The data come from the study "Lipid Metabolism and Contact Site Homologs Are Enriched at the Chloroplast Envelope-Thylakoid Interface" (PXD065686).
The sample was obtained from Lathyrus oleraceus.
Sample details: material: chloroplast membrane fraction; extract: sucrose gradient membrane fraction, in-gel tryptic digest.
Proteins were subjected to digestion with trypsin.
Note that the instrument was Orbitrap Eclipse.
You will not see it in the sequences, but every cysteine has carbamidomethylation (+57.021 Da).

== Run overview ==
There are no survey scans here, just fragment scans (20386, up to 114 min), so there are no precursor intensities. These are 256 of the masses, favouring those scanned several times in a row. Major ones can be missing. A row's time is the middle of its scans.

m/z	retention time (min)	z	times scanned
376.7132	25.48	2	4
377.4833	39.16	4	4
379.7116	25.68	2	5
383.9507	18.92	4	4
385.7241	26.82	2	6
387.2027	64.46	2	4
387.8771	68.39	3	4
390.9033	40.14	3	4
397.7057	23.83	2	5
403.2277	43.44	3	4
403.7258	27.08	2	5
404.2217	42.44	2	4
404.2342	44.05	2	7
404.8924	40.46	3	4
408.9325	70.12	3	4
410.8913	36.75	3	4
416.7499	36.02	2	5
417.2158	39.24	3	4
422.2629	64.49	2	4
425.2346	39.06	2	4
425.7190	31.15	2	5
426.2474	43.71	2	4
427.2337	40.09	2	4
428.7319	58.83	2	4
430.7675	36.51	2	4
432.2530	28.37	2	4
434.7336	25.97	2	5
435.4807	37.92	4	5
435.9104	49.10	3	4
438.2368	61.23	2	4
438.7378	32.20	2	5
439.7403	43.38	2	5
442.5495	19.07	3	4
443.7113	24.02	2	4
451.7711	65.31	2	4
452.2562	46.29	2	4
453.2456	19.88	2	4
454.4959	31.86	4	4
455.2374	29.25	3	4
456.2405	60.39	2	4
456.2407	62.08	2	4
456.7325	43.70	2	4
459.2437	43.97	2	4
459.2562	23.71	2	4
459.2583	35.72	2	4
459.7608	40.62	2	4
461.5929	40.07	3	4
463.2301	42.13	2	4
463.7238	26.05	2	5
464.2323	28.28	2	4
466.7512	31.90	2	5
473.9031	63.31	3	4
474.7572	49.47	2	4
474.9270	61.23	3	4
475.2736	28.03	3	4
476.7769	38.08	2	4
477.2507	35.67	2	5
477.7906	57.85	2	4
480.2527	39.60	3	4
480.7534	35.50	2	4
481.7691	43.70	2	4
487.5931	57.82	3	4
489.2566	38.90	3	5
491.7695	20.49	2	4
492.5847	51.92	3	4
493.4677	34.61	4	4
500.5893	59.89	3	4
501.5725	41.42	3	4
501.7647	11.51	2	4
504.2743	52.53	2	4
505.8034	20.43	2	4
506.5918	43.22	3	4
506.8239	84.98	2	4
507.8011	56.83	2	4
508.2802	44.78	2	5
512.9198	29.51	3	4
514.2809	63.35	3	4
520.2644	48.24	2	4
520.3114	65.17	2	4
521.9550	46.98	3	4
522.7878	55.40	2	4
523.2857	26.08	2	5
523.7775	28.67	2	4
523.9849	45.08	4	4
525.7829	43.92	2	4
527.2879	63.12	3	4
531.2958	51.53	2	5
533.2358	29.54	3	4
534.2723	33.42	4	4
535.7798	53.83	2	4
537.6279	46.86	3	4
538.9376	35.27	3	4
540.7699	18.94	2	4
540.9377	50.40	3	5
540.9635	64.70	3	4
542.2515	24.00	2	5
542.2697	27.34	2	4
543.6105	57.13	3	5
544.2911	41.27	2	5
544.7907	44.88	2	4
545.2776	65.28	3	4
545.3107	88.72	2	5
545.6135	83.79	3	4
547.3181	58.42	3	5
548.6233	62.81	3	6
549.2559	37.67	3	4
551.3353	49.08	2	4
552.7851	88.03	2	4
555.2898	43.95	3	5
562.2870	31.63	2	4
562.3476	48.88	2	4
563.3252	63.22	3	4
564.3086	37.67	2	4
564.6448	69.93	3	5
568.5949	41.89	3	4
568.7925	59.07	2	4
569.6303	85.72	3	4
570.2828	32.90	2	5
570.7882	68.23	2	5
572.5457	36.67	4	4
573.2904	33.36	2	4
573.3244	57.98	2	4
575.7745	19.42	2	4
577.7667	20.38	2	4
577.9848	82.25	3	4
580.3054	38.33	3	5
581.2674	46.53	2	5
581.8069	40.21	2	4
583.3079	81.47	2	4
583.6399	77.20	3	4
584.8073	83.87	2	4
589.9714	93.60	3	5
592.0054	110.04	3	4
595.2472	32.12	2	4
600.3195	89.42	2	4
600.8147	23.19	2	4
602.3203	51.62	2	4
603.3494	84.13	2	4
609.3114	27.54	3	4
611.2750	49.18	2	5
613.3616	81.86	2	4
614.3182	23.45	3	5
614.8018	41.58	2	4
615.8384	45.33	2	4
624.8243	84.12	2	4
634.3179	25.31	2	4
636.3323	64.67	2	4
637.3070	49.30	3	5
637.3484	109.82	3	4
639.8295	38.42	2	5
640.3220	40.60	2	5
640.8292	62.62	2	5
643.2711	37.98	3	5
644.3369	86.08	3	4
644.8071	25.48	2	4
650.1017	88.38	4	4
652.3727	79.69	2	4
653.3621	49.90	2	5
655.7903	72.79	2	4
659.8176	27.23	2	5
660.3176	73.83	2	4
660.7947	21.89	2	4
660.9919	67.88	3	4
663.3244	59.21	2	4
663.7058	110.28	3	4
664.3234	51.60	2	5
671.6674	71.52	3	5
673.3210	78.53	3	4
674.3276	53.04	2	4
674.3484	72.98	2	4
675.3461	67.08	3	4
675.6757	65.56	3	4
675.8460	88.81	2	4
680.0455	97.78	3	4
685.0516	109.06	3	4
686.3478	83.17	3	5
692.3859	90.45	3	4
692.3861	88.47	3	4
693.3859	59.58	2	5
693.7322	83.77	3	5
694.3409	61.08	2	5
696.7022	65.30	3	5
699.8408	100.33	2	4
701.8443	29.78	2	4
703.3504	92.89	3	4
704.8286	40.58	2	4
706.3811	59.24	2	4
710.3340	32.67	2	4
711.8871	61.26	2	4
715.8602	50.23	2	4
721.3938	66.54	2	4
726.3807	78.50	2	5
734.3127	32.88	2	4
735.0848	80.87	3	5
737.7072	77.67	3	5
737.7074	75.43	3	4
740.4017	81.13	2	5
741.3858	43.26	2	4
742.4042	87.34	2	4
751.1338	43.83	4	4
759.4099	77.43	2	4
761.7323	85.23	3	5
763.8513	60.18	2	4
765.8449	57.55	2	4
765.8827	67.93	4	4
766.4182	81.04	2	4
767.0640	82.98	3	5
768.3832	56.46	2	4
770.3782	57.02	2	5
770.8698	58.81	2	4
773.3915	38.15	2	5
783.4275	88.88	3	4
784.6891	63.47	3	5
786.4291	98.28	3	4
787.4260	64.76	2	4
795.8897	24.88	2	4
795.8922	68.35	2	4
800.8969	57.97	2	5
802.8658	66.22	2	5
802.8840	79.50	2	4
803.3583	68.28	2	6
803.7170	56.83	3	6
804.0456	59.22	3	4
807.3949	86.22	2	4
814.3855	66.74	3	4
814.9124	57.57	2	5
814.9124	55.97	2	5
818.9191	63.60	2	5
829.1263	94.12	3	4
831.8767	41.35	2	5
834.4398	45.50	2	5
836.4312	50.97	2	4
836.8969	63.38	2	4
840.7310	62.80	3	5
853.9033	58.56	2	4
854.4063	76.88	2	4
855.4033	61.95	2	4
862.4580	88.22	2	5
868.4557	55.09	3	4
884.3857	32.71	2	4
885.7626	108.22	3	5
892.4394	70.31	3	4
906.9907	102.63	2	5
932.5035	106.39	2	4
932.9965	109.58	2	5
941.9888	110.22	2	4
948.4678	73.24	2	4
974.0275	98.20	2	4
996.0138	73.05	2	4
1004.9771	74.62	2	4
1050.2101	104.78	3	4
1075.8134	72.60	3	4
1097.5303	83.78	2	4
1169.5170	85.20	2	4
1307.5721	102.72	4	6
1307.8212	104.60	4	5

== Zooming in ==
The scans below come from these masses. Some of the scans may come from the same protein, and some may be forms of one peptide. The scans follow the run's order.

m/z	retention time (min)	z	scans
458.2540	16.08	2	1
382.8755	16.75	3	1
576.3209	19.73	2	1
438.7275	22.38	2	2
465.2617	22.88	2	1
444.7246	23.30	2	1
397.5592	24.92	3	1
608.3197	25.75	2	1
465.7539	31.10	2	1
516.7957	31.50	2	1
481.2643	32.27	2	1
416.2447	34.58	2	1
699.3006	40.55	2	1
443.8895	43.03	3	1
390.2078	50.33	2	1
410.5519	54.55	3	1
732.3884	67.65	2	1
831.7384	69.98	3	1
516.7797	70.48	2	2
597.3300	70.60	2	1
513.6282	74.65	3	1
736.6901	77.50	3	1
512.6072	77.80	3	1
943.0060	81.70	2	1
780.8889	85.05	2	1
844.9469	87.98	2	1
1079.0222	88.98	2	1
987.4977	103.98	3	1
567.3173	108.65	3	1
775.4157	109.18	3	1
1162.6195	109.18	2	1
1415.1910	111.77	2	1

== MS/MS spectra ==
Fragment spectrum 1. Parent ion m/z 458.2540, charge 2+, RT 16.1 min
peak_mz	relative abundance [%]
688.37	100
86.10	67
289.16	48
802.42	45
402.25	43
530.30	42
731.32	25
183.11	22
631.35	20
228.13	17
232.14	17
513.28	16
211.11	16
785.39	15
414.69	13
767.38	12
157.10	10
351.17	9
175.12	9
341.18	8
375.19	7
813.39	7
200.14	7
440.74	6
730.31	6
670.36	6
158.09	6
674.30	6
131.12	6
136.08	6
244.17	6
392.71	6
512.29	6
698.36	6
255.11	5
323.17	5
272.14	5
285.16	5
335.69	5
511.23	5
Matches:
  LNGTQIGGR | very high
Protein: Small ribosomal subunit protein cS22 (KIW84_055717, A0A9D4WWD3)
Interpreted peaks: 86.10 [immonium L/I], 158.09 [y1-NH3], 175.12 [y1], 200.14 [a2], 211.11 [b2-NH3], 228.13 [b2], 232.14 [y2], 272.14 [y3-NH3], 285.16 [b3], 289.16 [y3], 335.69 [y7-H2O²⁺], 392.71 [y8-H2O²⁺], 402.25 [y4], 513.28 [y5-NH3], 530.30 [y5], 631.35 [y6], 670.36 [y7-H2O], 688.37 [y7], 785.39 [y8-NH3], 802.42 [y8]

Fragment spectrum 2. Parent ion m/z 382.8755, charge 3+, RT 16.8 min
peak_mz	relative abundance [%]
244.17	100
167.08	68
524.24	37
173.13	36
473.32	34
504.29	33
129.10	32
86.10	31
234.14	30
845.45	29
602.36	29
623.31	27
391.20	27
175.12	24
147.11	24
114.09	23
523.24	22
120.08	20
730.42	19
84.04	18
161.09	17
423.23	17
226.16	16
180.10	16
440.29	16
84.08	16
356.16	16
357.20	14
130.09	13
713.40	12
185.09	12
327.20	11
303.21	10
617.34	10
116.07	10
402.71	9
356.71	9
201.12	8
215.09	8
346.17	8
Matches:
  TSLDQEGIKR | very high
Protein: S1 motif domain-containing protein (KIW84_052914, A0A9D4WRB1)
Interpreted peaks: 84.04 [immonium E-H2O], 84.08 [immonium K-NH3], 86.10 [immonium L/I], 161.09 [a2], 175.12 [y1], 303.21 [y2], 356.71 [y6-H2O²⁺], 357.20 [y6-NH3²⁺], 423.23 [y7²⁺], 473.32 [y4], 602.36 [y5], 713.40 [y6-NH3], 730.42 [y6], 845.45 [y7]

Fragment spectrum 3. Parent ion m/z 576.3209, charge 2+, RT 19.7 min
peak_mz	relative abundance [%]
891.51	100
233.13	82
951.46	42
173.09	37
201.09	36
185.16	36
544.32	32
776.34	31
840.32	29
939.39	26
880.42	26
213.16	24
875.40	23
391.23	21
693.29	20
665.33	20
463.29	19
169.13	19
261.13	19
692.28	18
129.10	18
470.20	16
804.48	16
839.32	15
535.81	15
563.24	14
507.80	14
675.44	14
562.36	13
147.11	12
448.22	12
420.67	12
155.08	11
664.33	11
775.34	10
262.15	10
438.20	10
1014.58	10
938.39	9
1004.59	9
Matches:
  M[Oxidation]ISELVTSKK | very high
Protein: CobW C-terminal domain-containing protein (KIW84_066388, A0A9D5A8J3)
Interpreted peaks: 129.10 [y1-H2O], 147.11 [y1], 233.13 [a2], 261.13 [b2], 463.29 [y4], 544.32 [parent-CH4SO²⁺], 562.36 [y5], 675.44 [y6], 804.48 [y7], 891.51 [y8], 1004.59 [y9]

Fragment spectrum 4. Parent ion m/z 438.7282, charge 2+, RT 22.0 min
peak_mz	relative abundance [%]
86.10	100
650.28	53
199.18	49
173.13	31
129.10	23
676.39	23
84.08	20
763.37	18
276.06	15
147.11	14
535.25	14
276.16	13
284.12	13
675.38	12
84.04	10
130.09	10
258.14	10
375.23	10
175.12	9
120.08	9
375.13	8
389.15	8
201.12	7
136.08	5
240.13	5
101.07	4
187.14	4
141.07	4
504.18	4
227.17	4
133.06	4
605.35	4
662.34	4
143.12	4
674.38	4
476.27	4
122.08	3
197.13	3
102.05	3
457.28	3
Matches:
  LIDCVEK | very high
Protein: Pentatricopeptide repeat-containing protein (KIW84_040091, A0A9D5AJM8)
Interpreted peaks: 84.04 [immonium E-H2O], 84.08 [immonium K-NH3], 86.10 [immonium L/I], 102.05 [immonium E], 129.10 [y1-H2O], 130.09 [y1-NH3], 147.11 [y1], 199.18 [a2], 227.17 [b2], 258.14 [y2-H2O], 276.06 [int DC], 276.16 [y2], 375.13 [int DCV], 375.23 [y3], 389.15 [int IDC], 504.18 [int DCVE], 535.25 [y4], 650.28 [y5], 763.37 [y6]

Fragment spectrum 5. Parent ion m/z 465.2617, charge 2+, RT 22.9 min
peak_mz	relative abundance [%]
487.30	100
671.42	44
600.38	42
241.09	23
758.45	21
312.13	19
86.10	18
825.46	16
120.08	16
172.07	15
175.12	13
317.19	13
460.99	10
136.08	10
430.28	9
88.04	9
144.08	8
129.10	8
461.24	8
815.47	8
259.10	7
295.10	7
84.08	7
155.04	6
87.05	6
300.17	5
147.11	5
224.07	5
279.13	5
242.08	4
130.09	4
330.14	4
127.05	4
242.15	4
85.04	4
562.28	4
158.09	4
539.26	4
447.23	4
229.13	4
Matches:
  NGSAIGIAAR | very high
Protein: Uncharacterized protein (KIW84_050406, A0A9D5AC14)
Interpreted peaks: 86.10 [immonium L/I], 87.05 [a1], 144.08 [a2], 155.04 [b2-NH3], 158.09 [y1-NH3], 172.07 [b2], 175.12 [y1], 229.13 [y2-NH3], 241.09 [b3-H2O], 242.08 [b3-NH3], 242.15 [int AIG], 259.10 [b3], 300.17 [y3-NH3], 312.13 [b4-H2O], 317.19 [y3], 330.14 [b4], 430.28 [y4], 487.30 [y5], 600.38 [y6], 671.42 [y7], 758.45 [y8], 815.47 [y9]

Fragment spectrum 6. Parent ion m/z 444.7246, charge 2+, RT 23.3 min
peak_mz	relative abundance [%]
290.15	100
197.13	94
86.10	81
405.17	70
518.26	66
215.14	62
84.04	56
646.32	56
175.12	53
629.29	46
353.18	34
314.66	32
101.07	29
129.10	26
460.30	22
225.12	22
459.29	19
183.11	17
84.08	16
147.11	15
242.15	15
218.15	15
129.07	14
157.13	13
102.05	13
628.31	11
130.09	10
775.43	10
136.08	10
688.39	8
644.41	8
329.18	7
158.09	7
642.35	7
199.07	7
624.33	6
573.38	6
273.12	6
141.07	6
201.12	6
Matches:
  ELQIDDR | very high
Protein: Ras-related protein Rab7 (KIW84_065116, A0A9D4WG44)
Interpreted peaks: 84.04 [immonium E-H2O], 86.10 [immonium L/I], 101.07 [immonium Q], 102.05 [a1], 158.09 [y1-NH3], 175.12 [y1], 215.14 [a2], 225.12 [b2-H2O], 242.15 [int LQ], 273.12 [y2-NH3], 290.15 [y2], 314.66 [y5-H2O²⁺], 353.18 [b3-H2O], 405.17 [y3], 518.26 [y4], 628.31 [y5-H2O], 629.29 [y5-NH3], 646.32 [y5]

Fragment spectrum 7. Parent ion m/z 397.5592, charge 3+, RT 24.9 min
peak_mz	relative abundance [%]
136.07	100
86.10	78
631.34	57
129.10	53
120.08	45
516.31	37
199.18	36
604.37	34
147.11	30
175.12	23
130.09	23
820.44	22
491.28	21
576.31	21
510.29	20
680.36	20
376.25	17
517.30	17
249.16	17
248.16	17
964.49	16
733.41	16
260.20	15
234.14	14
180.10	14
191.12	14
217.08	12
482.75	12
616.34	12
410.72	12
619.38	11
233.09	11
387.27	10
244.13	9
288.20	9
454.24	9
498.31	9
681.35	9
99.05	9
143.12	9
Matches:
  ILGSSELDKTK | very high
Protein: VDE lipocalin domain-containing protein (KIW84_071368, A0A9D4VIM2)
Interpreted peaks: 86.10 [immonium L/I], 129.10 [y1-H2O], 130.09 [y1-NH3], 147.11 [y1], 199.18 [a2], 248.16 [y2], 376.25 [y3], 410.72 [y7²⁺], 454.24 [y8²⁺], 482.75 [y9²⁺], 491.28 [y4], 604.37 [y5], 733.41 [y6], 820.44 [y7], 964.49 [y9]

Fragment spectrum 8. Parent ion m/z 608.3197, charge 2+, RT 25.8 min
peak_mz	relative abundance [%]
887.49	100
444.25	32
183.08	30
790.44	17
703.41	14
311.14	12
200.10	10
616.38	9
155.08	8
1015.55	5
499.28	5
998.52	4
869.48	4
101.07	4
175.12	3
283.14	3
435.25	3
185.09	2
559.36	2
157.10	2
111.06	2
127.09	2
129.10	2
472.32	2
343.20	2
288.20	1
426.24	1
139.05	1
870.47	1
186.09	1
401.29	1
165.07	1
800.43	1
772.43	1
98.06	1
Matches: no reliable match

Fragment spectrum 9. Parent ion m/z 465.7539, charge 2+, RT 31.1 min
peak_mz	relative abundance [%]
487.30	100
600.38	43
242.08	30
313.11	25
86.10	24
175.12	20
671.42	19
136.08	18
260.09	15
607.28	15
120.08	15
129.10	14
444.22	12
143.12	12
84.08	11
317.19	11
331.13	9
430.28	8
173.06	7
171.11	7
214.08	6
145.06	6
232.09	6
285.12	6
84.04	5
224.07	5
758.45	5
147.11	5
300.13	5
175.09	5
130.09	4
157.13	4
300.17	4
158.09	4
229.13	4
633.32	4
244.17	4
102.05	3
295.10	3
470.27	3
Against scan 5, the neutral mass is about 0.98 Da heavier. Shared peaks include that scan's y1, y3, y4, y5, y6, y7 and y8. Moved by the same mass: scan 5's b2 to 173.06, b3 to 260.09, b4 to 331.13.
Matches:
  N[Deamidated]GSAIGIAAR | very high
Protein: Uncharacterized protein (KIW84_050406, A0A9D5AC14)
Interpreted peaks: 86.10 [immonium L/I], 143.12 [int IG-CO], 145.06 [a2], 158.09 [y1-NH3], 171.11 [int IG], 173.06 [b2], 175.12 [y1], 229.13 [y2-NH3], 232.09 [a3], 242.08 [b3-H2O], 260.09 [b3], 300.17 [y3-NH3], 313.11 [b4-H2O], 317.19 [y3], 331.13 [b4], 430.28 [y4], 470.27 [y5-NH3], 487.30 [y5], 600.38 [y6], 671.42 [y7], 758.45 [y8]

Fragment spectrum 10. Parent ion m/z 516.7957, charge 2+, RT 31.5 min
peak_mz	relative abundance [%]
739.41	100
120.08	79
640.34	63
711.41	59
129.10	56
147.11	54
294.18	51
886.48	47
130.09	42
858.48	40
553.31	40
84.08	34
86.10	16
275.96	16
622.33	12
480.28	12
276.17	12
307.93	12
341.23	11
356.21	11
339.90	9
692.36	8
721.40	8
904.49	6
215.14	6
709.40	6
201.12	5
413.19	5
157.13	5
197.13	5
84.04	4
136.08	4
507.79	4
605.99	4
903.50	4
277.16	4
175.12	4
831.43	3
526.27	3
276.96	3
Matches:
  LARPDSVFK | very high
Protein: monogalactosyldiacylglycerol synthase (KIW84_060695, A0A9D4W2X5)
Interpreted peaks: 84.08 [immonium K-NH3], 86.10 [immonium L/I], 120.08 [immonium F], 129.10 [y1-H2O], 130.09 [y1-NH3], 147.11 [y1], 157.13 [a2], 276.17 [y2-H2O], 277.16 [b5²⁺], 294.18 [y2], 341.23 [b3], 480.28 [y4], 507.79 [parent-H2O²⁺], 553.31 [b5], 622.33 [b6-H2O], 640.34 [b6], 692.36 [y6], 711.41 [a7], 721.40 [b7-H2O], 739.41 [b7], 831.43 [y7-NH3], 858.48 [a8], 886.48 [b8]

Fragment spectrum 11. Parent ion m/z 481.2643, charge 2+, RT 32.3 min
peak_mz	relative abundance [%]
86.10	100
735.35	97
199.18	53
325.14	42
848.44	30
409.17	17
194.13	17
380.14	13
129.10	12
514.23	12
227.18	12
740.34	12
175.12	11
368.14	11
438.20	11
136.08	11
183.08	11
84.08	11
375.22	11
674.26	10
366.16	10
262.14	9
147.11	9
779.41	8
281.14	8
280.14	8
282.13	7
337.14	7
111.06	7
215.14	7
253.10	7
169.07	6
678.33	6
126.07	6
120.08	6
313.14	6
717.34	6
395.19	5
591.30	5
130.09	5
Relative to scan 7, this peptide measures about 229.14 Da lighter. Recurring here: that scan's y1. Moved by the same mass: that scan's y4 to 262.14 (y2 here), y5 to 375.22 (y3 here), y7 to 591.30 (y5 here), y9 to 735.35 (y7 here).
Matches:
  ILGSSELDK | very high
Protein: VDE lipocalin domain-containing protein (KIW84_071368, A0A9D4VIM2)
Interpreted peaks: 84.08 [immonium K-NH3], 86.10 [immonium L/I], 129.10 [y1-H2O], 130.09 [y1-NH3], 147.11 [y1], 199.18 [a2], 227.18 [b2], 262.14 [y2], 375.22 [y3], 591.30 [y5], 678.33 [y6], 717.34 [y7-H2O], 735.35 [y7], 848.44 [y8]

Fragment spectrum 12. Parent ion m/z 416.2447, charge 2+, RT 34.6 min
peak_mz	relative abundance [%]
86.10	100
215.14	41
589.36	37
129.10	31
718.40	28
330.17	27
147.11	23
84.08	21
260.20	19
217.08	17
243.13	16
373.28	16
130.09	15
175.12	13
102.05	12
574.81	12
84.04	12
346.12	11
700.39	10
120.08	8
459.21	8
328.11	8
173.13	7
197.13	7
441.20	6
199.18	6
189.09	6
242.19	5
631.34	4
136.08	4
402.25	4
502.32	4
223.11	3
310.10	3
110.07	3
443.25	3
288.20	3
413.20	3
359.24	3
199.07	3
Matches:
  LESELLK | very high
Protein: VDE lipocalin domain-containing protein (KIW84_071368, A0A9D4VIM2)
Interpreted peaks: 84.04 [immonium E-H2O], 84.08 [immonium K-NH3], 86.10 [immonium L/I], 102.05 [immonium E], 129.10 [y1-H2O], 130.09 [y1-NH3], 147.11 [y1], 189.09 [int ES-CO], 199.07 [int ES-H2O], 215.14 [a2], 217.08 [int ES], 242.19 [y2-H2O], 243.13 [b2], 260.20 [y2], 328.11 [int ESE-H2O], 330.17 [b3], 346.12 [int ESE], 373.28 [y3], 441.20 [b4-H2O], 443.25 [int SELL], 459.21 [b4], 589.36 [y5], 700.39 [y6-H2O], 718.40 [y6]

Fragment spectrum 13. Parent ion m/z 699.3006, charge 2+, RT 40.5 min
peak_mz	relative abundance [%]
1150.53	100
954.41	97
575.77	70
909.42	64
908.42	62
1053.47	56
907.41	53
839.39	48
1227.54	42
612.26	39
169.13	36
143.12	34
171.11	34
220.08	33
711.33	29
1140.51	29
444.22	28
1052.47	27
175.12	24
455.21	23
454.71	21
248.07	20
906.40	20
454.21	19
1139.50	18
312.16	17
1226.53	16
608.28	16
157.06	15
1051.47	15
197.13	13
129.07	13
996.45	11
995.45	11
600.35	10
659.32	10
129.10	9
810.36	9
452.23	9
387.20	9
Matches:
  CSPVDQVCNYR | very high
Protein: VDE lipocalin domain-containing protein (KIW84_071368, A0A9D4VIM2)
Interpreted peaks: 169.13 [int PV-CO], 175.12 [y1], 197.13 [int PV], 220.08 [a2], 248.07 [b2], 312.16 [int PVD], 452.23 [y3], 575.77 [y9²⁺], 612.26 [y4], 711.33 [y5], 839.39 [y6], 954.41 [y7], 1053.47 [y8], 1150.53 [y9]

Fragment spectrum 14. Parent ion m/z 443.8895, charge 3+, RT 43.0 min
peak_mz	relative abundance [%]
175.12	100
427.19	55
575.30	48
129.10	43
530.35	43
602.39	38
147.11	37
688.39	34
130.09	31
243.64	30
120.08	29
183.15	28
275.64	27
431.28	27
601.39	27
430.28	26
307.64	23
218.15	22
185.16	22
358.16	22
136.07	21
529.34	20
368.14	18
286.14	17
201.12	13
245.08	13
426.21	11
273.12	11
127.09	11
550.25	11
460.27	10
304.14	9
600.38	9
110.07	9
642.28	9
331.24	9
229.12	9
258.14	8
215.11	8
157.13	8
Matches:
  M[Oxidation]M[Oxidation]HPIIDELAK | very high
Protein: Thioredoxin domain-containing protein (KIW84_056821, A0A9D4X1I9)
Interpreted peaks: 110.07 [immonium H], 129.10 [y1-H2O], 130.09 [y1-NH3], 147.11 [y1], 201.12 [y2-NH3], 218.15 [y2], 331.24 [y3], 358.16 [int IDE], 368.14 [b3-CH4SO], 460.27 [y4], 575.30 [y5], 642.28 [b5], 688.39 [y6]
Further peaks fit a co-eluting peptide: GDLAVVVGR [z=2] - 175.12 [y1], 286.14 [b3], 430.28 [y4], 529.34 [y5], 600.38 [y6]

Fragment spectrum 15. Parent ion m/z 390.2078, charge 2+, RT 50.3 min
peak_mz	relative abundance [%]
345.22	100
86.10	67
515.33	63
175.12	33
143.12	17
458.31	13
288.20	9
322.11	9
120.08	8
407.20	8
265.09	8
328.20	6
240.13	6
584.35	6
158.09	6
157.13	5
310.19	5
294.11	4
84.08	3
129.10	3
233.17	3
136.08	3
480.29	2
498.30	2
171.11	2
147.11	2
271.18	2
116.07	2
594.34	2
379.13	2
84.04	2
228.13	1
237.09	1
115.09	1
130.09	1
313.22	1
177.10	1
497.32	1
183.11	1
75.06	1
Matches:
  M[Oxidation]SSLGLR | high
Protein: Uncharacterized protein (KIW84_065809, A0A9D5AAQ8)
Interpreted peaks: 86.10 [immonium L/I], 143.12 [int LG-CO], 158.09 [y1-NH3], 171.11 [int LG], 175.12 [y1], 271.18 [y2-NH3], 288.20 [y2], 294.11 [a3], 322.11 [b3], 328.20 [y3-NH3], 345.22 [y3], 458.31 [y4]

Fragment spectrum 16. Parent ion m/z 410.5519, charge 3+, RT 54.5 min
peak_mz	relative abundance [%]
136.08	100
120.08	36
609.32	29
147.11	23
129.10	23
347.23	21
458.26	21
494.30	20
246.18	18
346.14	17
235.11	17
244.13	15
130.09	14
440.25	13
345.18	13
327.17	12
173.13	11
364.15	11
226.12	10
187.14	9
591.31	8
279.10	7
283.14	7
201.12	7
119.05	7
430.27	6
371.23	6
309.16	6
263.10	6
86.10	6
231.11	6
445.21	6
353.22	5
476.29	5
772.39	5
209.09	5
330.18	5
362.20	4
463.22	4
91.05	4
Matches:
  DKTIYDFTVK | very high
Protein: Phospholipid hydroperoxide glutathione peroxidase, chloroplastic (O24296)
Interpreted peaks: 86.10 [immonium L/I], 120.08 [immonium F], 129.10 [y1-H2O], 130.09 [y1-NH3], 136.08 [immonium Y], 147.11 [y1], 173.13 [int TV-CO], 201.12 [int TV], 226.12 [b2-H2O], 235.11 [int DF-CO], 244.13 [b2], 246.18 [y2], 263.10 [int DF], 279.10 [int YD], 327.17 [b3-H2O], 345.18 [b3], 346.14 [int DFT-H2O], 347.23 [y3], 364.15 [int DFT], 430.27 [a4], 440.25 [b4-H2O], 458.26 [b4], 463.22 [int DFTV], 476.29 [y4-H2O], 494.30 [y4], 591.31 [y5-H2O], 609.32 [y5], 772.39 [y6]

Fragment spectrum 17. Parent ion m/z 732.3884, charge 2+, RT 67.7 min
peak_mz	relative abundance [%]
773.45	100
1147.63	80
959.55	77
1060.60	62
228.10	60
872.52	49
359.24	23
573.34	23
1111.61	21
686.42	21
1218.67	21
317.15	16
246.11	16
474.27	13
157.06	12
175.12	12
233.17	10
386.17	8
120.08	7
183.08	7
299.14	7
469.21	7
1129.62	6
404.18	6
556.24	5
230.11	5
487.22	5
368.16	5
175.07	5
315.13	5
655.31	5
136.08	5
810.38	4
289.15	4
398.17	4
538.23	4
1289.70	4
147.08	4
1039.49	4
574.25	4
Matches:
  SSAASTSVSIVDAIR | very high
Protein: Malate dehydrogenase [NADP], chloroplastic (P21528)
Interpreted peaks: 147.08 [a2], 157.06 [b2-H2O], 175.07 [b2], 175.12 [y1], 228.10 [b3-H2O], 230.11 [int SAA], 246.11 [b3], 289.15 [a4], 299.14 [b4-H2O], 317.15 [b4], 359.24 [y3], 386.17 [b5-H2O], 404.18 [b5], 474.27 [y4], 487.22 [b6-H2O], 573.34 [y5], 574.25 [b7-H2O], 686.42 [y6], 773.45 [y7], 872.52 [y8], 959.55 [y9], 1060.60 [y10], 1129.62 [y11-H2O], 1147.63 [y11], 1218.67 [y12], 1289.70 [y13]

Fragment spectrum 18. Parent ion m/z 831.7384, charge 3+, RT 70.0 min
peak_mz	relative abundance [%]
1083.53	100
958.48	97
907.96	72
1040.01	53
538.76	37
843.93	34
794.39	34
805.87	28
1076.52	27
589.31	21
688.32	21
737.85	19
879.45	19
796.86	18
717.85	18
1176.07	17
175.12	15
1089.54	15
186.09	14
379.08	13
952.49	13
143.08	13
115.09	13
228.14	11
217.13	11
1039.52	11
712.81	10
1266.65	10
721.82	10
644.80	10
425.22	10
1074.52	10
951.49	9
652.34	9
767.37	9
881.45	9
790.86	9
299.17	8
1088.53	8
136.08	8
Matches:
  AAGQSYTGAVLVSPDGAFPDERER | very high
Protein: VDE lipocalin domain-containing protein (KIW84_071368, A0A9D4VIM2)
Interpreted peaks: 115.09 [a2], 136.08 [immonium Y], 143.08 [b2], 175.12 [y1], 186.09 [int GQ], 228.14 [int GAV], 538.76 [y9²⁺], 589.31 [y4], 644.80 [y11²⁺], 688.32 [y12²⁺], 737.85 [y13²⁺], 794.39 [y14²⁺], 843.93 [y15²⁺], 879.45 [y16²⁺], 907.96 [y17²⁺], 958.48 [y18²⁺], 1040.01 [y19²⁺], 1074.52 [y20-H2O²⁺], 1076.52 [y9], 1083.53 [y20²⁺], 1176.07 [y22²⁺]

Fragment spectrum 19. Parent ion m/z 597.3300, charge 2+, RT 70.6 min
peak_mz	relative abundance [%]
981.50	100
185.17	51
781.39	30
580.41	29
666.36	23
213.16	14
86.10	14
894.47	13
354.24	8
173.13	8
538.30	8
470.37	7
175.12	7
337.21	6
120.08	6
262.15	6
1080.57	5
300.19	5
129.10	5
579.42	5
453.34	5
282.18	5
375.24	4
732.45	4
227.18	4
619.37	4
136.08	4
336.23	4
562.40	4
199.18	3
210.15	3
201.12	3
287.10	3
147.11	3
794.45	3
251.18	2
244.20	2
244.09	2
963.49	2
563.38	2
Matches:
  LVSLDQYISR | very high
Protein: Endoplasmin homolog (KIW84_060072, A0A9D4VYL1)
Interpreted peaks: 86.10 [immonium L/I], 136.08 [immonium Y], 173.13 [int SL-CO], 175.12 [y1], 185.17 [a2], 201.12 [int SL], 213.16 [b2], 244.09 [int DQ], 262.15 [y2], 282.18 [b3-H2O], 300.19 [b3], 375.24 [y3], 538.30 [y4], 666.36 [y5], 781.39 [y6], 894.47 [y7], 963.49 [y8-H2O], 981.50 [y8], 1080.57 [y9]

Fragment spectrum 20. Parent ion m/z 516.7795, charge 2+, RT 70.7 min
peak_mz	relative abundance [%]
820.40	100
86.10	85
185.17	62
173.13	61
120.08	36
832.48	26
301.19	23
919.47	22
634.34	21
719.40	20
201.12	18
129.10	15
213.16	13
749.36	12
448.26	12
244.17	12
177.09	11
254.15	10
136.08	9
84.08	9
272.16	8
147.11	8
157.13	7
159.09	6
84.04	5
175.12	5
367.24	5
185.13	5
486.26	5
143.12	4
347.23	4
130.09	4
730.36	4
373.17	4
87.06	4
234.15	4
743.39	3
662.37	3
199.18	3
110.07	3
Matches:
  IVADWFGPK | very high
Protein: monogalactosyldiacylglycerol synthase (KIW84_060695, A0A9D4W2X5)
Interpreted peaks: 84.08 [immonium K-NH3], 86.10 [immonium L/I], 120.08 [immonium F], 129.10 [y1-H2O], 130.09 [y1-NH3], 147.11 [y1], 159.09 [immonium W], 185.17 [a2], 213.16 [b2], 244.17 [y2], 301.19 [y3], 448.26 [y4], 634.34 [y5], 749.36 [y6], 820.40 [y7], 919.47 [y8]

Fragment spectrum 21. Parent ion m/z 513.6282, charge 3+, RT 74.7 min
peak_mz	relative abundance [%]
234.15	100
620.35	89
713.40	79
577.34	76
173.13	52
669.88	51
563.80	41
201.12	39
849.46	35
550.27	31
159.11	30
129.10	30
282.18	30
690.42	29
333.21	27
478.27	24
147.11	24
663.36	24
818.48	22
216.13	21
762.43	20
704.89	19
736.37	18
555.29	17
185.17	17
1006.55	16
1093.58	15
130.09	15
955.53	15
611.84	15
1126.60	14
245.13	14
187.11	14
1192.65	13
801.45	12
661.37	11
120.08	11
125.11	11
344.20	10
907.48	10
Matches:
  LSVLGNHQLPFVSK | very high
Protein: Uncharacterized protein (KIW84_050406, A0A9D5AC14)
Interpreted peaks: 120.08 [immonium F], 129.10 [y1-H2O], 130.09 [y1-NH3], 147.11 [y1], 159.11 [int SV-CO], 173.13 [a2], 187.11 [int SV], 201.12 [b2], 216.13 [y2-H2O], 234.15 [y2], 245.13 [int PF], 282.18 [b3-H2O], 333.21 [y3], 344.20 [int PFV], 478.27 [y8²⁺], 555.29 [y10-NH3²⁺], 563.80 [y10²⁺], 577.34 [y5], 611.84 [y11-NH3²⁺], 620.35 [y11²⁺], 661.37 [y12-NH3²⁺], 669.88 [y12²⁺], 690.42 [y6], 704.89 [y13-NH3²⁺], 713.40 [y13²⁺], 801.45 [y7-NH3], 818.48 [y7], 849.46 [b8], 955.53 [y8], 1126.60 [y10]

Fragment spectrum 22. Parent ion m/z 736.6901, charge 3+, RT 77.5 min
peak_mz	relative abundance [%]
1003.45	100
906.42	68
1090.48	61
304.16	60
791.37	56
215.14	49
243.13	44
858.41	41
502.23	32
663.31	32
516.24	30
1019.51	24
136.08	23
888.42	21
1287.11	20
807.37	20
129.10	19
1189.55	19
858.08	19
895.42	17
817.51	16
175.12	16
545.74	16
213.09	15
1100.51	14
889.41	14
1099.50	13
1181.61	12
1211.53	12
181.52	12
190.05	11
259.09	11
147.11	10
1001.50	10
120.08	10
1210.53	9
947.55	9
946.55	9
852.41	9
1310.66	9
Compared with scan 18, this peptide measures about 285.14 Da lighter. The peaks in common include that scan's y1. Moved by the same mass, divided by the ion's charge: that scan's y4 to 304.16 (y2 here), y9 to 791.37 (y7 here), y11²⁺ to 502.23 (y9²⁺ here), y12²⁺ to 545.74 (y10²⁺ here).
Matches:
  AAGQSYTGAVLVSPDGAFPDER | high
Protein: VDE lipocalin domain-containing protein (KIW84_071368, A0A9D4VIM2)
Interpreted peaks: 120.08 [immonium F], 136.08 [immonium Y], 175.12 [y1], 213.09 [int PD], 304.16 [y2], 502.23 [y9²⁺], 516.24 [y4], 545.74 [y10²⁺], 663.31 [y5], 791.37 [y7], 807.37 [b9], 888.42 [b10-H2O], 889.41 [b10-NH3], 1001.50 [b11-H2O], 1003.45 [y9], 1019.51 [b11], 1090.48 [y10], 1189.55 [y11]

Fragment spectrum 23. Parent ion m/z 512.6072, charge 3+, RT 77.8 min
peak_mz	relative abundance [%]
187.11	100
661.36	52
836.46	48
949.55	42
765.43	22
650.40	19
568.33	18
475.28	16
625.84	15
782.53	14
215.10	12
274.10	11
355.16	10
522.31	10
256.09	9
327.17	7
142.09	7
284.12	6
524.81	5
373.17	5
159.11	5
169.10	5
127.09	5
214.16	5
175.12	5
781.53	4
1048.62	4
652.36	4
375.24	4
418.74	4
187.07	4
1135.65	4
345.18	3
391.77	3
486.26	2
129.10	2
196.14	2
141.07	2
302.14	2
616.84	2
Matches:
  DVADSVLADKFSLR | very high
Protein: PsbP domain-containing protein 5 (KIW84_050957, A0A9D5AFB2)
Interpreted peaks: 175.12 [y1], 187.07 [int AD], 187.11 [a2], 215.10 [b2], 256.09 [int ADS-H2O], 274.10 [int ADS], 284.12 [int DSV-H2O], 302.14 [int DSV], 373.17 [int VADS], 375.24 [y3], 418.74 [y7²⁺], 475.28 [y8²⁺], 522.31 [y4], 524.81 [y9²⁺], 568.33 [y10²⁺], 616.84 [y11-H2O²⁺], 625.84 [y11²⁺], 650.40 [y5], 652.36 [y12-H2O²⁺], 661.36 [y12²⁺], 765.43 [y6], 836.46 [y7], 949.55 [y8], 1048.62 [y9], 1135.65 [y10]

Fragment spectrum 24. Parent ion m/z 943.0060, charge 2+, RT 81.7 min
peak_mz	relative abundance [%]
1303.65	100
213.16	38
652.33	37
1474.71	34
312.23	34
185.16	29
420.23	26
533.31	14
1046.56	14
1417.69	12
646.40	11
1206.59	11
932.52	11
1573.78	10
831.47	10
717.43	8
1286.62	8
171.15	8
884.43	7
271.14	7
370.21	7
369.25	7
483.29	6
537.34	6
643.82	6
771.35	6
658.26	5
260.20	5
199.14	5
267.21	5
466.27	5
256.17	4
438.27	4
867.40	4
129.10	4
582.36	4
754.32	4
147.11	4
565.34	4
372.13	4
Matches:
  VIVVGNPCNTNALICLK | very high
Protein: Malate dehydrogenase [NADP], chloroplastic (P21528)
Interpreted peaks: 129.10 [y1-H2O], 147.11 [y1], 171.15 [int VV-CO], 185.16 [a2], 199.14 [int VV], 213.16 [b2], 256.17 [int VVG], 260.20 [y2], 271.14 [int VGN], 312.23 [b3], 369.25 [int IVVG], 370.21 [int VVGN], 372.13 [int NPC], 420.23 [y3], 533.31 [y4], 565.34 [b6-NH3], 582.36 [b6], 643.82 [y11-NH3²⁺], 646.40 [y5], 652.33 [y11²⁺], 658.26 [int PCNTNA], 717.43 [y6], 831.47 [y7], 932.52 [y8], 1046.56 [y9], 1206.59 [y10], 1286.62 [y11-NH3], 1303.65 [y11], 1417.69 [y12], 1474.71 [y13], 1573.78 [y14]

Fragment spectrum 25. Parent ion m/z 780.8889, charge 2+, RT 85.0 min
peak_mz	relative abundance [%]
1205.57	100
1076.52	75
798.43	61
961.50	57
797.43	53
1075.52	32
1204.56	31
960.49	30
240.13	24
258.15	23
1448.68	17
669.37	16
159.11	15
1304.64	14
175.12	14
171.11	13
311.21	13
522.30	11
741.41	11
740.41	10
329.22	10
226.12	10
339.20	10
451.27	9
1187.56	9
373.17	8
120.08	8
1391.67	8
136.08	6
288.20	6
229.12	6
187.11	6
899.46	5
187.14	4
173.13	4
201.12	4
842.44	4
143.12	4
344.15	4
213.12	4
Matches:
  IGSVEDYGAFAYLR | very high
Protein: S1 motif domain-containing protein (KIW84_052914, A0A9D4WRB1)
Interpreted peaks: 120.08 [immonium F], 136.08 [immonium Y], 143.12 [a2], 159.11 [int SV-CO], 171.11 [b2], 175.12 [y1], 187.11 [int SV], 201.12 [int VE-CO], 229.12 [int VE], 240.13 [b3-H2O], 258.15 [b3], 288.20 [y2], 339.20 [b4-H2O], 344.15 [int VED], 373.17 [int GSVE], 451.27 [y3], 522.30 [y4], 669.37 [y5], 740.41 [y6], 797.43 [y7], 960.49 [y8], 1075.52 [y9], 1204.56 [y10]

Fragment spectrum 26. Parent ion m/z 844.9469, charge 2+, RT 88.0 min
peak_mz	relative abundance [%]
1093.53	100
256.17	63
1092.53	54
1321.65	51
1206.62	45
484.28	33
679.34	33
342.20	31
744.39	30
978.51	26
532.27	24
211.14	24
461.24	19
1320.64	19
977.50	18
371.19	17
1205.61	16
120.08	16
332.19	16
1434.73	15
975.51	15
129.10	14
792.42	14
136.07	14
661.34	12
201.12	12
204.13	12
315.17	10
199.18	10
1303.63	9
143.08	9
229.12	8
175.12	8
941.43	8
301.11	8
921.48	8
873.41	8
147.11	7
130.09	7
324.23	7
Matches:
  AALLDIN[Deamidated]GQIFAEQGK | very high
Protein: Malate dehydrogenase [NADP], chloroplastic (P21528)
Interpreted peaks: 120.08 [immonium F], 129.10 [y1-H2O], 130.09 [y1-NH3], 143.08 [b2], 147.11 [y1], 201.12 [int LD-CO], 204.13 [y2], 229.12 [int LD], 256.17 [b3], 301.11 [int N[Deamidated]GQ], 315.17 [y3-NH3], 332.19 [y3], 342.20 [int LLD], 461.24 [y4], 484.28 [b5], 532.27 [y5], 661.34 [y6-H2O], 679.34 [y6], 792.42 [y7], 977.50 [y9], 1092.53 [y10], 1205.61 [y11], 1320.64 [y12]

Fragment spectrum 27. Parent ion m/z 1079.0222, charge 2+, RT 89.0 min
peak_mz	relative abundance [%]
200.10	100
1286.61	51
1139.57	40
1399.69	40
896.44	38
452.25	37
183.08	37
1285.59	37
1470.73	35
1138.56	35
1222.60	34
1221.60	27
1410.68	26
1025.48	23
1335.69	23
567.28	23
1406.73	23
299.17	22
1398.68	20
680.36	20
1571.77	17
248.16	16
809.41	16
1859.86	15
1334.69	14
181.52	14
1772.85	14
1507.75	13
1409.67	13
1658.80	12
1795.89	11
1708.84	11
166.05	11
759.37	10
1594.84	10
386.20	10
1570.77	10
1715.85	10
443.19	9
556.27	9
Matches:
  AQVSGGSTAIM[Oxidation]LESELDGFTK | very high
Protein: Uncharacterized protein (KIW84_050406, A0A9D5AC14)
Interpreted peaks: 183.08 [b2-NH3], 200.10 [b2], 248.16 [y2], 299.17 [b3], 386.20 [b4], 452.25 [y4], 567.28 [y5], 680.36 [y6], 759.37 [b9], 809.41 [y7], 896.44 [y8], 1025.48 [y9], 1138.56 [y10], 1139.57 [y10 M+1], 1221.60 [y11-CH4SO], 1222.60 [y11-CH4SO M+1], 1285.59 [y11], 1286.61 [y11 M+1], 1334.69 [y12-CH4SO], 1335.69 [y12-CH4SO M+1], 1398.68 [y12], 1570.77 [y14], 1571.77 [y14 M+1]

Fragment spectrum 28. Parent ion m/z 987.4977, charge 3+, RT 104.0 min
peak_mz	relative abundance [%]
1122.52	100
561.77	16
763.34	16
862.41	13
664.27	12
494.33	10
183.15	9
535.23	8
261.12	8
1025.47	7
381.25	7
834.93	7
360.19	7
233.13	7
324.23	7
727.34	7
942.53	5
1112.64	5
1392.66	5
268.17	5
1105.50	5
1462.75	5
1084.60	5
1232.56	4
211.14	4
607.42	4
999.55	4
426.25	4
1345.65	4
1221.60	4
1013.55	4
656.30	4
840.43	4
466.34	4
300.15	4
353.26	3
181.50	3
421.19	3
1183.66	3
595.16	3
Matches:
  GLPIILNDYIAGQEAGNVPYVVENGCGK | very high
Protein: monogalactosyldiacylglycerol synthase (KIW84_060695, A0A9D4W2X5)
Interpreted peaks: 183.15 [int LP-CO], 211.14 [int LP], 233.13 [int PY-CO], 261.12 [int PY], 268.17 [b3], 324.23 [int LPI], 353.26 [a4], 360.19 [int VPY], 381.25 [b4], 421.19 [y4], 466.34 [a5], 494.33 [b5], 535.23 [y5], 561.77 [y10²⁺], 607.42 [b6], 664.27 [y6], 763.34 [y7], 862.41 [y8], 999.55 [b9], 1025.47 [y9], 1105.50 [y10-NH3], 1112.64 [b10], 1122.52 [y10], 1183.66 [b11], 1221.60 [y11], 1392.66 [y13]

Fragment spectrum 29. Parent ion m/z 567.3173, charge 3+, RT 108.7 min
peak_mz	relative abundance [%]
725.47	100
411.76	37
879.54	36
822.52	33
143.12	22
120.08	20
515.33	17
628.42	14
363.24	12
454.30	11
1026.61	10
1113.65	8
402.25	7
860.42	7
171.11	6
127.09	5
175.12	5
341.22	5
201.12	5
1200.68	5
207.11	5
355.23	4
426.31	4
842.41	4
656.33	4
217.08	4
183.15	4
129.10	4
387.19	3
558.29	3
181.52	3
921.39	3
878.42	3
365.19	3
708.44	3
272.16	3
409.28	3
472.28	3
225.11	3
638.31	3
Matches:
  GLTDLSSFGPPLLNLR | very high
Protein: Uncharacterized protein (KIW84_050406, A0A9D5AC14)
Interpreted peaks: 120.08 [immonium F], 143.12 [a2], 171.11 [b2], 175.12 [y1], 201.12 [int LS], 217.08 [int TD], 272.16 [b3], 341.22 [int LLN], 363.24 [y6²⁺], 402.25 [y3], 411.76 [y7²⁺], 454.30 [int LLNL], 515.33 [y4], 628.42 [y5], 656.33 [b7-H2O], 708.44 [y6-NH3], 725.47 [y6], 822.52 [y7], 860.42 [b9-H2O], 878.42 [b9], 879.54 [y8], 1026.61 [y9], 1113.65 [y10], 1200.68 [y11]

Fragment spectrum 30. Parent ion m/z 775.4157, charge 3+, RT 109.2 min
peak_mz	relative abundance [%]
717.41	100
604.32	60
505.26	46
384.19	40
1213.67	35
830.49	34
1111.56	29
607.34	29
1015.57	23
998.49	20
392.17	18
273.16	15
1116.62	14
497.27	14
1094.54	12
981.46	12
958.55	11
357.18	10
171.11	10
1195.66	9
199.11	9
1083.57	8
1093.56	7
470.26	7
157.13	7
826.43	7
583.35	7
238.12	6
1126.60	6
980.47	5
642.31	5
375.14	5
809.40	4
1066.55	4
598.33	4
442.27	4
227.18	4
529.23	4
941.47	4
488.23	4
Matches:
  ALGDLLNEDGIPTGQILVICGR | very high
Protein: monogalactosyldiacylglycerol synthase (KIW84_060695, A0A9D4W2X5)
Interpreted peaks: 157.13 [a2], 171.11 [int LG], 199.11 [int PT], 227.18 [int LL], 357.18 [b4], 375.14 [y3-NH3], 384.19 [int PTGQ], 392.17 [y3], 442.27 [a5], 470.26 [b5], 488.23 [y4-NH3], 497.27 [int PTGQI], 505.26 [y4], 583.35 [b6], 598.33 [y11-H2O²⁺], 604.32 [y5], 607.34 [y11²⁺], 717.41 [y6], 809.40 [b8-NH3], 826.43 [b8], 830.49 [y7], 958.55 [y8], 980.47 [b10-H2O], 981.46 [b10-NH3], 998.49 [b10], 1015.57 [y9], 1083.57 [a11], 1093.56 [b11-H2O], 1094.54 [b11-NH3], 1111.56 [b11], 1116.62 [y10], 1195.66 [y11-H2O], 1213.67 [y11]

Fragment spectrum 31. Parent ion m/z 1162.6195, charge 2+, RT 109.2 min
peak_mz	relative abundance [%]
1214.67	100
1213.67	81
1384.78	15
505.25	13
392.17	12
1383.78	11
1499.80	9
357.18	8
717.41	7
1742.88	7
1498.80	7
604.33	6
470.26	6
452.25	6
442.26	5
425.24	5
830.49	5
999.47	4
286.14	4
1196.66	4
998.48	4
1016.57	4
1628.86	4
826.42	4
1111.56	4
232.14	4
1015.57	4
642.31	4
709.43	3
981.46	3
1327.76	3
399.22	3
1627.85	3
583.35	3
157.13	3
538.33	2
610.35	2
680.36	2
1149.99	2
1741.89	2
The same neutral mass as scan 30, in a different charge state and at about the same time. Shared peaks include that scan's b11, y3, y4, y5, y6, y7, y9 and y11.
Matches:
  ALGDLLNEDGIPTGQILVICGR | very high
Protein: monogalactosyldiacylglycerol synthase (KIW84_060695, A0A9D4W2X5)
Interpreted peaks: 157.13 [a2], 232.14 [y2], 286.14 [int LGD], 357.18 [b4], 392.17 [y3], 399.22 [int LGDL], 442.26 [a5], 452.25 [b5-H2O], 470.26 [b5], 505.25 [y4], 583.35 [b6], 604.33 [y5], 610.35 [int PTGQIL], 680.36 [b7-NH3], 717.41 [y6], 826.42 [b8], 830.49 [y7], 981.46 [b10-NH3], 998.48 [b10], 999.47 [b10 M+1], 1015.57 [y9], 1016.57 [y9 M+1], 1111.56 [b11], 1213.67 [y11], 1214.67 [y11 M+1], 1383.78 [y13], 1384.78 [y13 M+1], 1498.80 [y14], 1499.80 [y14 M+1], 1627.85 [y15], 1628.86 [y15 M+1], 1741.89 [y16]

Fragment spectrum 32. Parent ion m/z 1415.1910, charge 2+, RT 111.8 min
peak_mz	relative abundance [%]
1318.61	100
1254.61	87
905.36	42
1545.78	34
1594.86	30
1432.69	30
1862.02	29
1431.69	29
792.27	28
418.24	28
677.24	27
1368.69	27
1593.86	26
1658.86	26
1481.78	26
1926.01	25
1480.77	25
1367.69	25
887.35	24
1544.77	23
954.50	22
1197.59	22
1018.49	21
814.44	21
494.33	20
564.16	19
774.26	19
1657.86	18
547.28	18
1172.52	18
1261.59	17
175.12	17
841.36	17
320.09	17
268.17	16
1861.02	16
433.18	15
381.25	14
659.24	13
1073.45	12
Matches:
  DLGM[Oxidation]DEDLPAVLLIGGGEGM[Oxidation]GPIEATAR | very high
Protein: monogalactosyldiacylglycerol synthase (KIW84_060695, A0A9D4W2X5)
Interpreted peaks: 175.12 [y1], 268.17 [int PAV], 320.09 [int GM[Oxidation]D], 381.25 [int LPAV], 418.24 [y4], 433.18 [b4], 494.33 [int PAVLL], 547.28 [y5], 659.24 [b6-H2O], 677.24 [b6], 774.26 [b7-H2O], 792.27 [b7], 814.44 [y8], 841.36 [b8-CH4SO], 887.35 [b8-H2O], 905.36 [b8], 954.50 [y20-NH3²⁺], 1018.49 [y10], 1073.45 [b10], 1172.52 [b11], 1197.59 [y13-CH4SO], 1254.61 [y14-CH4SO], 1261.59 [y13], 1318.61 [y14], 1367.69 [y15-CH4SO], 1368.69 [y15-CH4SO M+1], 1431.69 [y15], 1432.69 [y15 M+1], 1480.77 [y16-CH4SO], 1481.78 [y16-CH4SO M+1], 1544.77 [y16], 1545.78 [y16 M+1], 1593.86 [y17-CH4SO], 1594.86 [y17-CH4SO M+1], 1657.86 [y17], 1658.86 [y17 M+1], 1861.02 [y20-CH4SO], 1862.02 [y20-CH4SO M+1]

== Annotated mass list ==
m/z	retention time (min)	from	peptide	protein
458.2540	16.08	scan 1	LNGTQIGGR	Small ribosomal subunit protein cS22 (A0A9D4WWD3)
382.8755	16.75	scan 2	TSLDQEGIKR	S1 motif domain-containing protein (A0A9D4WRB1)
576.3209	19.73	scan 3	M[Oxidation]ISELVTSKK	CobW C-terminal domain-containing protein (A0A9D5A8J3)
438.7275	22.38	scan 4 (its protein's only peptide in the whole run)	LIDCVEK	Pentatricopeptide repeat-containing protein (A0A9D5AJM8) (rests on one peptide)
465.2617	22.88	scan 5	NGSAIGIAAR	Uncharacterized protein (A0A9D5AC14)
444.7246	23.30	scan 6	ELQIDDR	Ras-related protein Rab7 (A0A9D4WG44)
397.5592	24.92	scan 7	ILGSSELDKTK	VDE lipocalin domain-containing protein (A0A9D4VIM2)
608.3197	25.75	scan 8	unknown	-
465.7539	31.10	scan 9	N[Deamidated]GSAIGIAAR	Uncharacterized protein (A0A9D5AC14)
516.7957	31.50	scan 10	LARPDSVFK	monogalactosyldiacylglycerol synthase (A0A9D4W2X5)
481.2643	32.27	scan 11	ILGSSELDK	VDE lipocalin domain-containing protein (A0A9D4VIM2)
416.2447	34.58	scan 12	LESELLK	VDE lipocalin domain-containing protein (A0A9D4VIM2)
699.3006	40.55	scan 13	CSPVDQVCNYR	VDE lipocalin domain-containing protein (A0A9D4VIM2)
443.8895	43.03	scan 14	M[Oxidation]M[Oxidation]HPIIDELAK	Thioredoxin domain-containing protein (A0A9D4X1I9)
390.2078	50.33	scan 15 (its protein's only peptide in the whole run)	M[Oxidation]SSLGLR	Uncharacterized protein (A0A9D5AAQ8) (rests on one peptide)
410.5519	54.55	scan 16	DKTIYDFTVK	Phospholipid hydroperoxide glutathione peroxidase, chloroplastic (O24296)
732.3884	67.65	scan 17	SSAASTSVSIVDAIR	Malate dehydrogenase [NADP], chloroplastic (P21528)
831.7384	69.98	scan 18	AAGQSYTGAVLVSPDGAFPDERER	VDE lipocalin domain-containing protein (A0A9D4VIM2)
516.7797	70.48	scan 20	IVADWFGPK	monogalactosyldiacylglycerol synthase (A0A9D4W2X5)
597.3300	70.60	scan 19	LVSLDQYISR	Endoplasmin homolog (A0A9D4VYL1)
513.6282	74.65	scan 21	LSVLGNHQLPFVSK	Uncharacterized protein (A0A9D5AC14)
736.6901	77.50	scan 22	AAGQSYTGAVLVSPDGAFPDER	VDE lipocalin domain-containing protein (A0A9D4VIM2)
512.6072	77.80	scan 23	DVADSVLADKFSLR	PsbP domain-containing protein 5 (A0A9D5AFB2)
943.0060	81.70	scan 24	VIVVGNPCNTNALICLK	Malate dehydrogenase [NADP], chloroplastic (P21528)
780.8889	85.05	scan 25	IGSVEDYGAFAYLR	S1 motif domain-containing protein (A0A9D4WRB1)
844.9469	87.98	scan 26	AALLDIN[Deamidated]GQIFAEQGK	Malate dehydrogenase [NADP], chloroplastic (P21528)
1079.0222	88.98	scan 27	AQVSGGSTAIM[Oxidation]LESELDGFTK	Uncharacterized protein (A0A9D5AC14)
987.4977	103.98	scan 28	GLPIILNDYIAGQEAGNVPYVVENGCGK	monogalactosyldiacylglycerol synthase (A0A9D4W2X5)
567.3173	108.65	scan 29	GLTDLSSFGPPLLNLR	Uncharacterized protein (A0A9D5AC14)
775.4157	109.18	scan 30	ALGDLLNEDGIPTGQILVICGR	monogalactosyldiacylglycerol synthase (A0A9D4W2X5)
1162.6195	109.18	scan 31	ALGDLLNEDGIPTGQILVICGR	monogalactosyldiacylglycerol synthase (A0A9D4W2X5)
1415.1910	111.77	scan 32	DLGM[Oxidation]DEDLPAVLLIGGGEGM[Oxidation]GPIEATAR	monogalactosyldiacylglycerol synthase (A0A9D4W2X5)

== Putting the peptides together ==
- Scans 2 and 25: 2 peptides of S1 motif domain-containing protein (KIW84_052914, A0A9D4WRB1). These scans cover residues 205-218 and 374-383 of its 393 residues.
- Scans 5, 9, 21, 27 and 29: 4 peptides of Uncharacterized protein (KIW84_050406, A0A9D5AC14). These scans cover residues 188-213, 257-270 and 305-325 of its 409 residues.
- Scans 7, 11, 12, 13, 18 and 22: 6 peptides of VDE lipocalin domain-containing protein (KIW84_071368, A0A9D4VIM2). These scans cover residues 138-144, 202-212, 292-302 and 468-491 of its 543 residues.
- Scans 10, 20, 28, 30, 31 and 32: 5 peptides of monogalactosyldiacylglycerol synthase (KIW84_060695, A0A9D4W2X5). These scans cover residues 342-391, 443-470, 481-489 and 503-511 of its 533 residues.
- Scans 17, 24 and 26: 3 peptides of Malate dehydrogenase [NADP], chloroplastic (P21528). These scans cover residues 193-208, 220-236 and 331-345 of its 441 residues.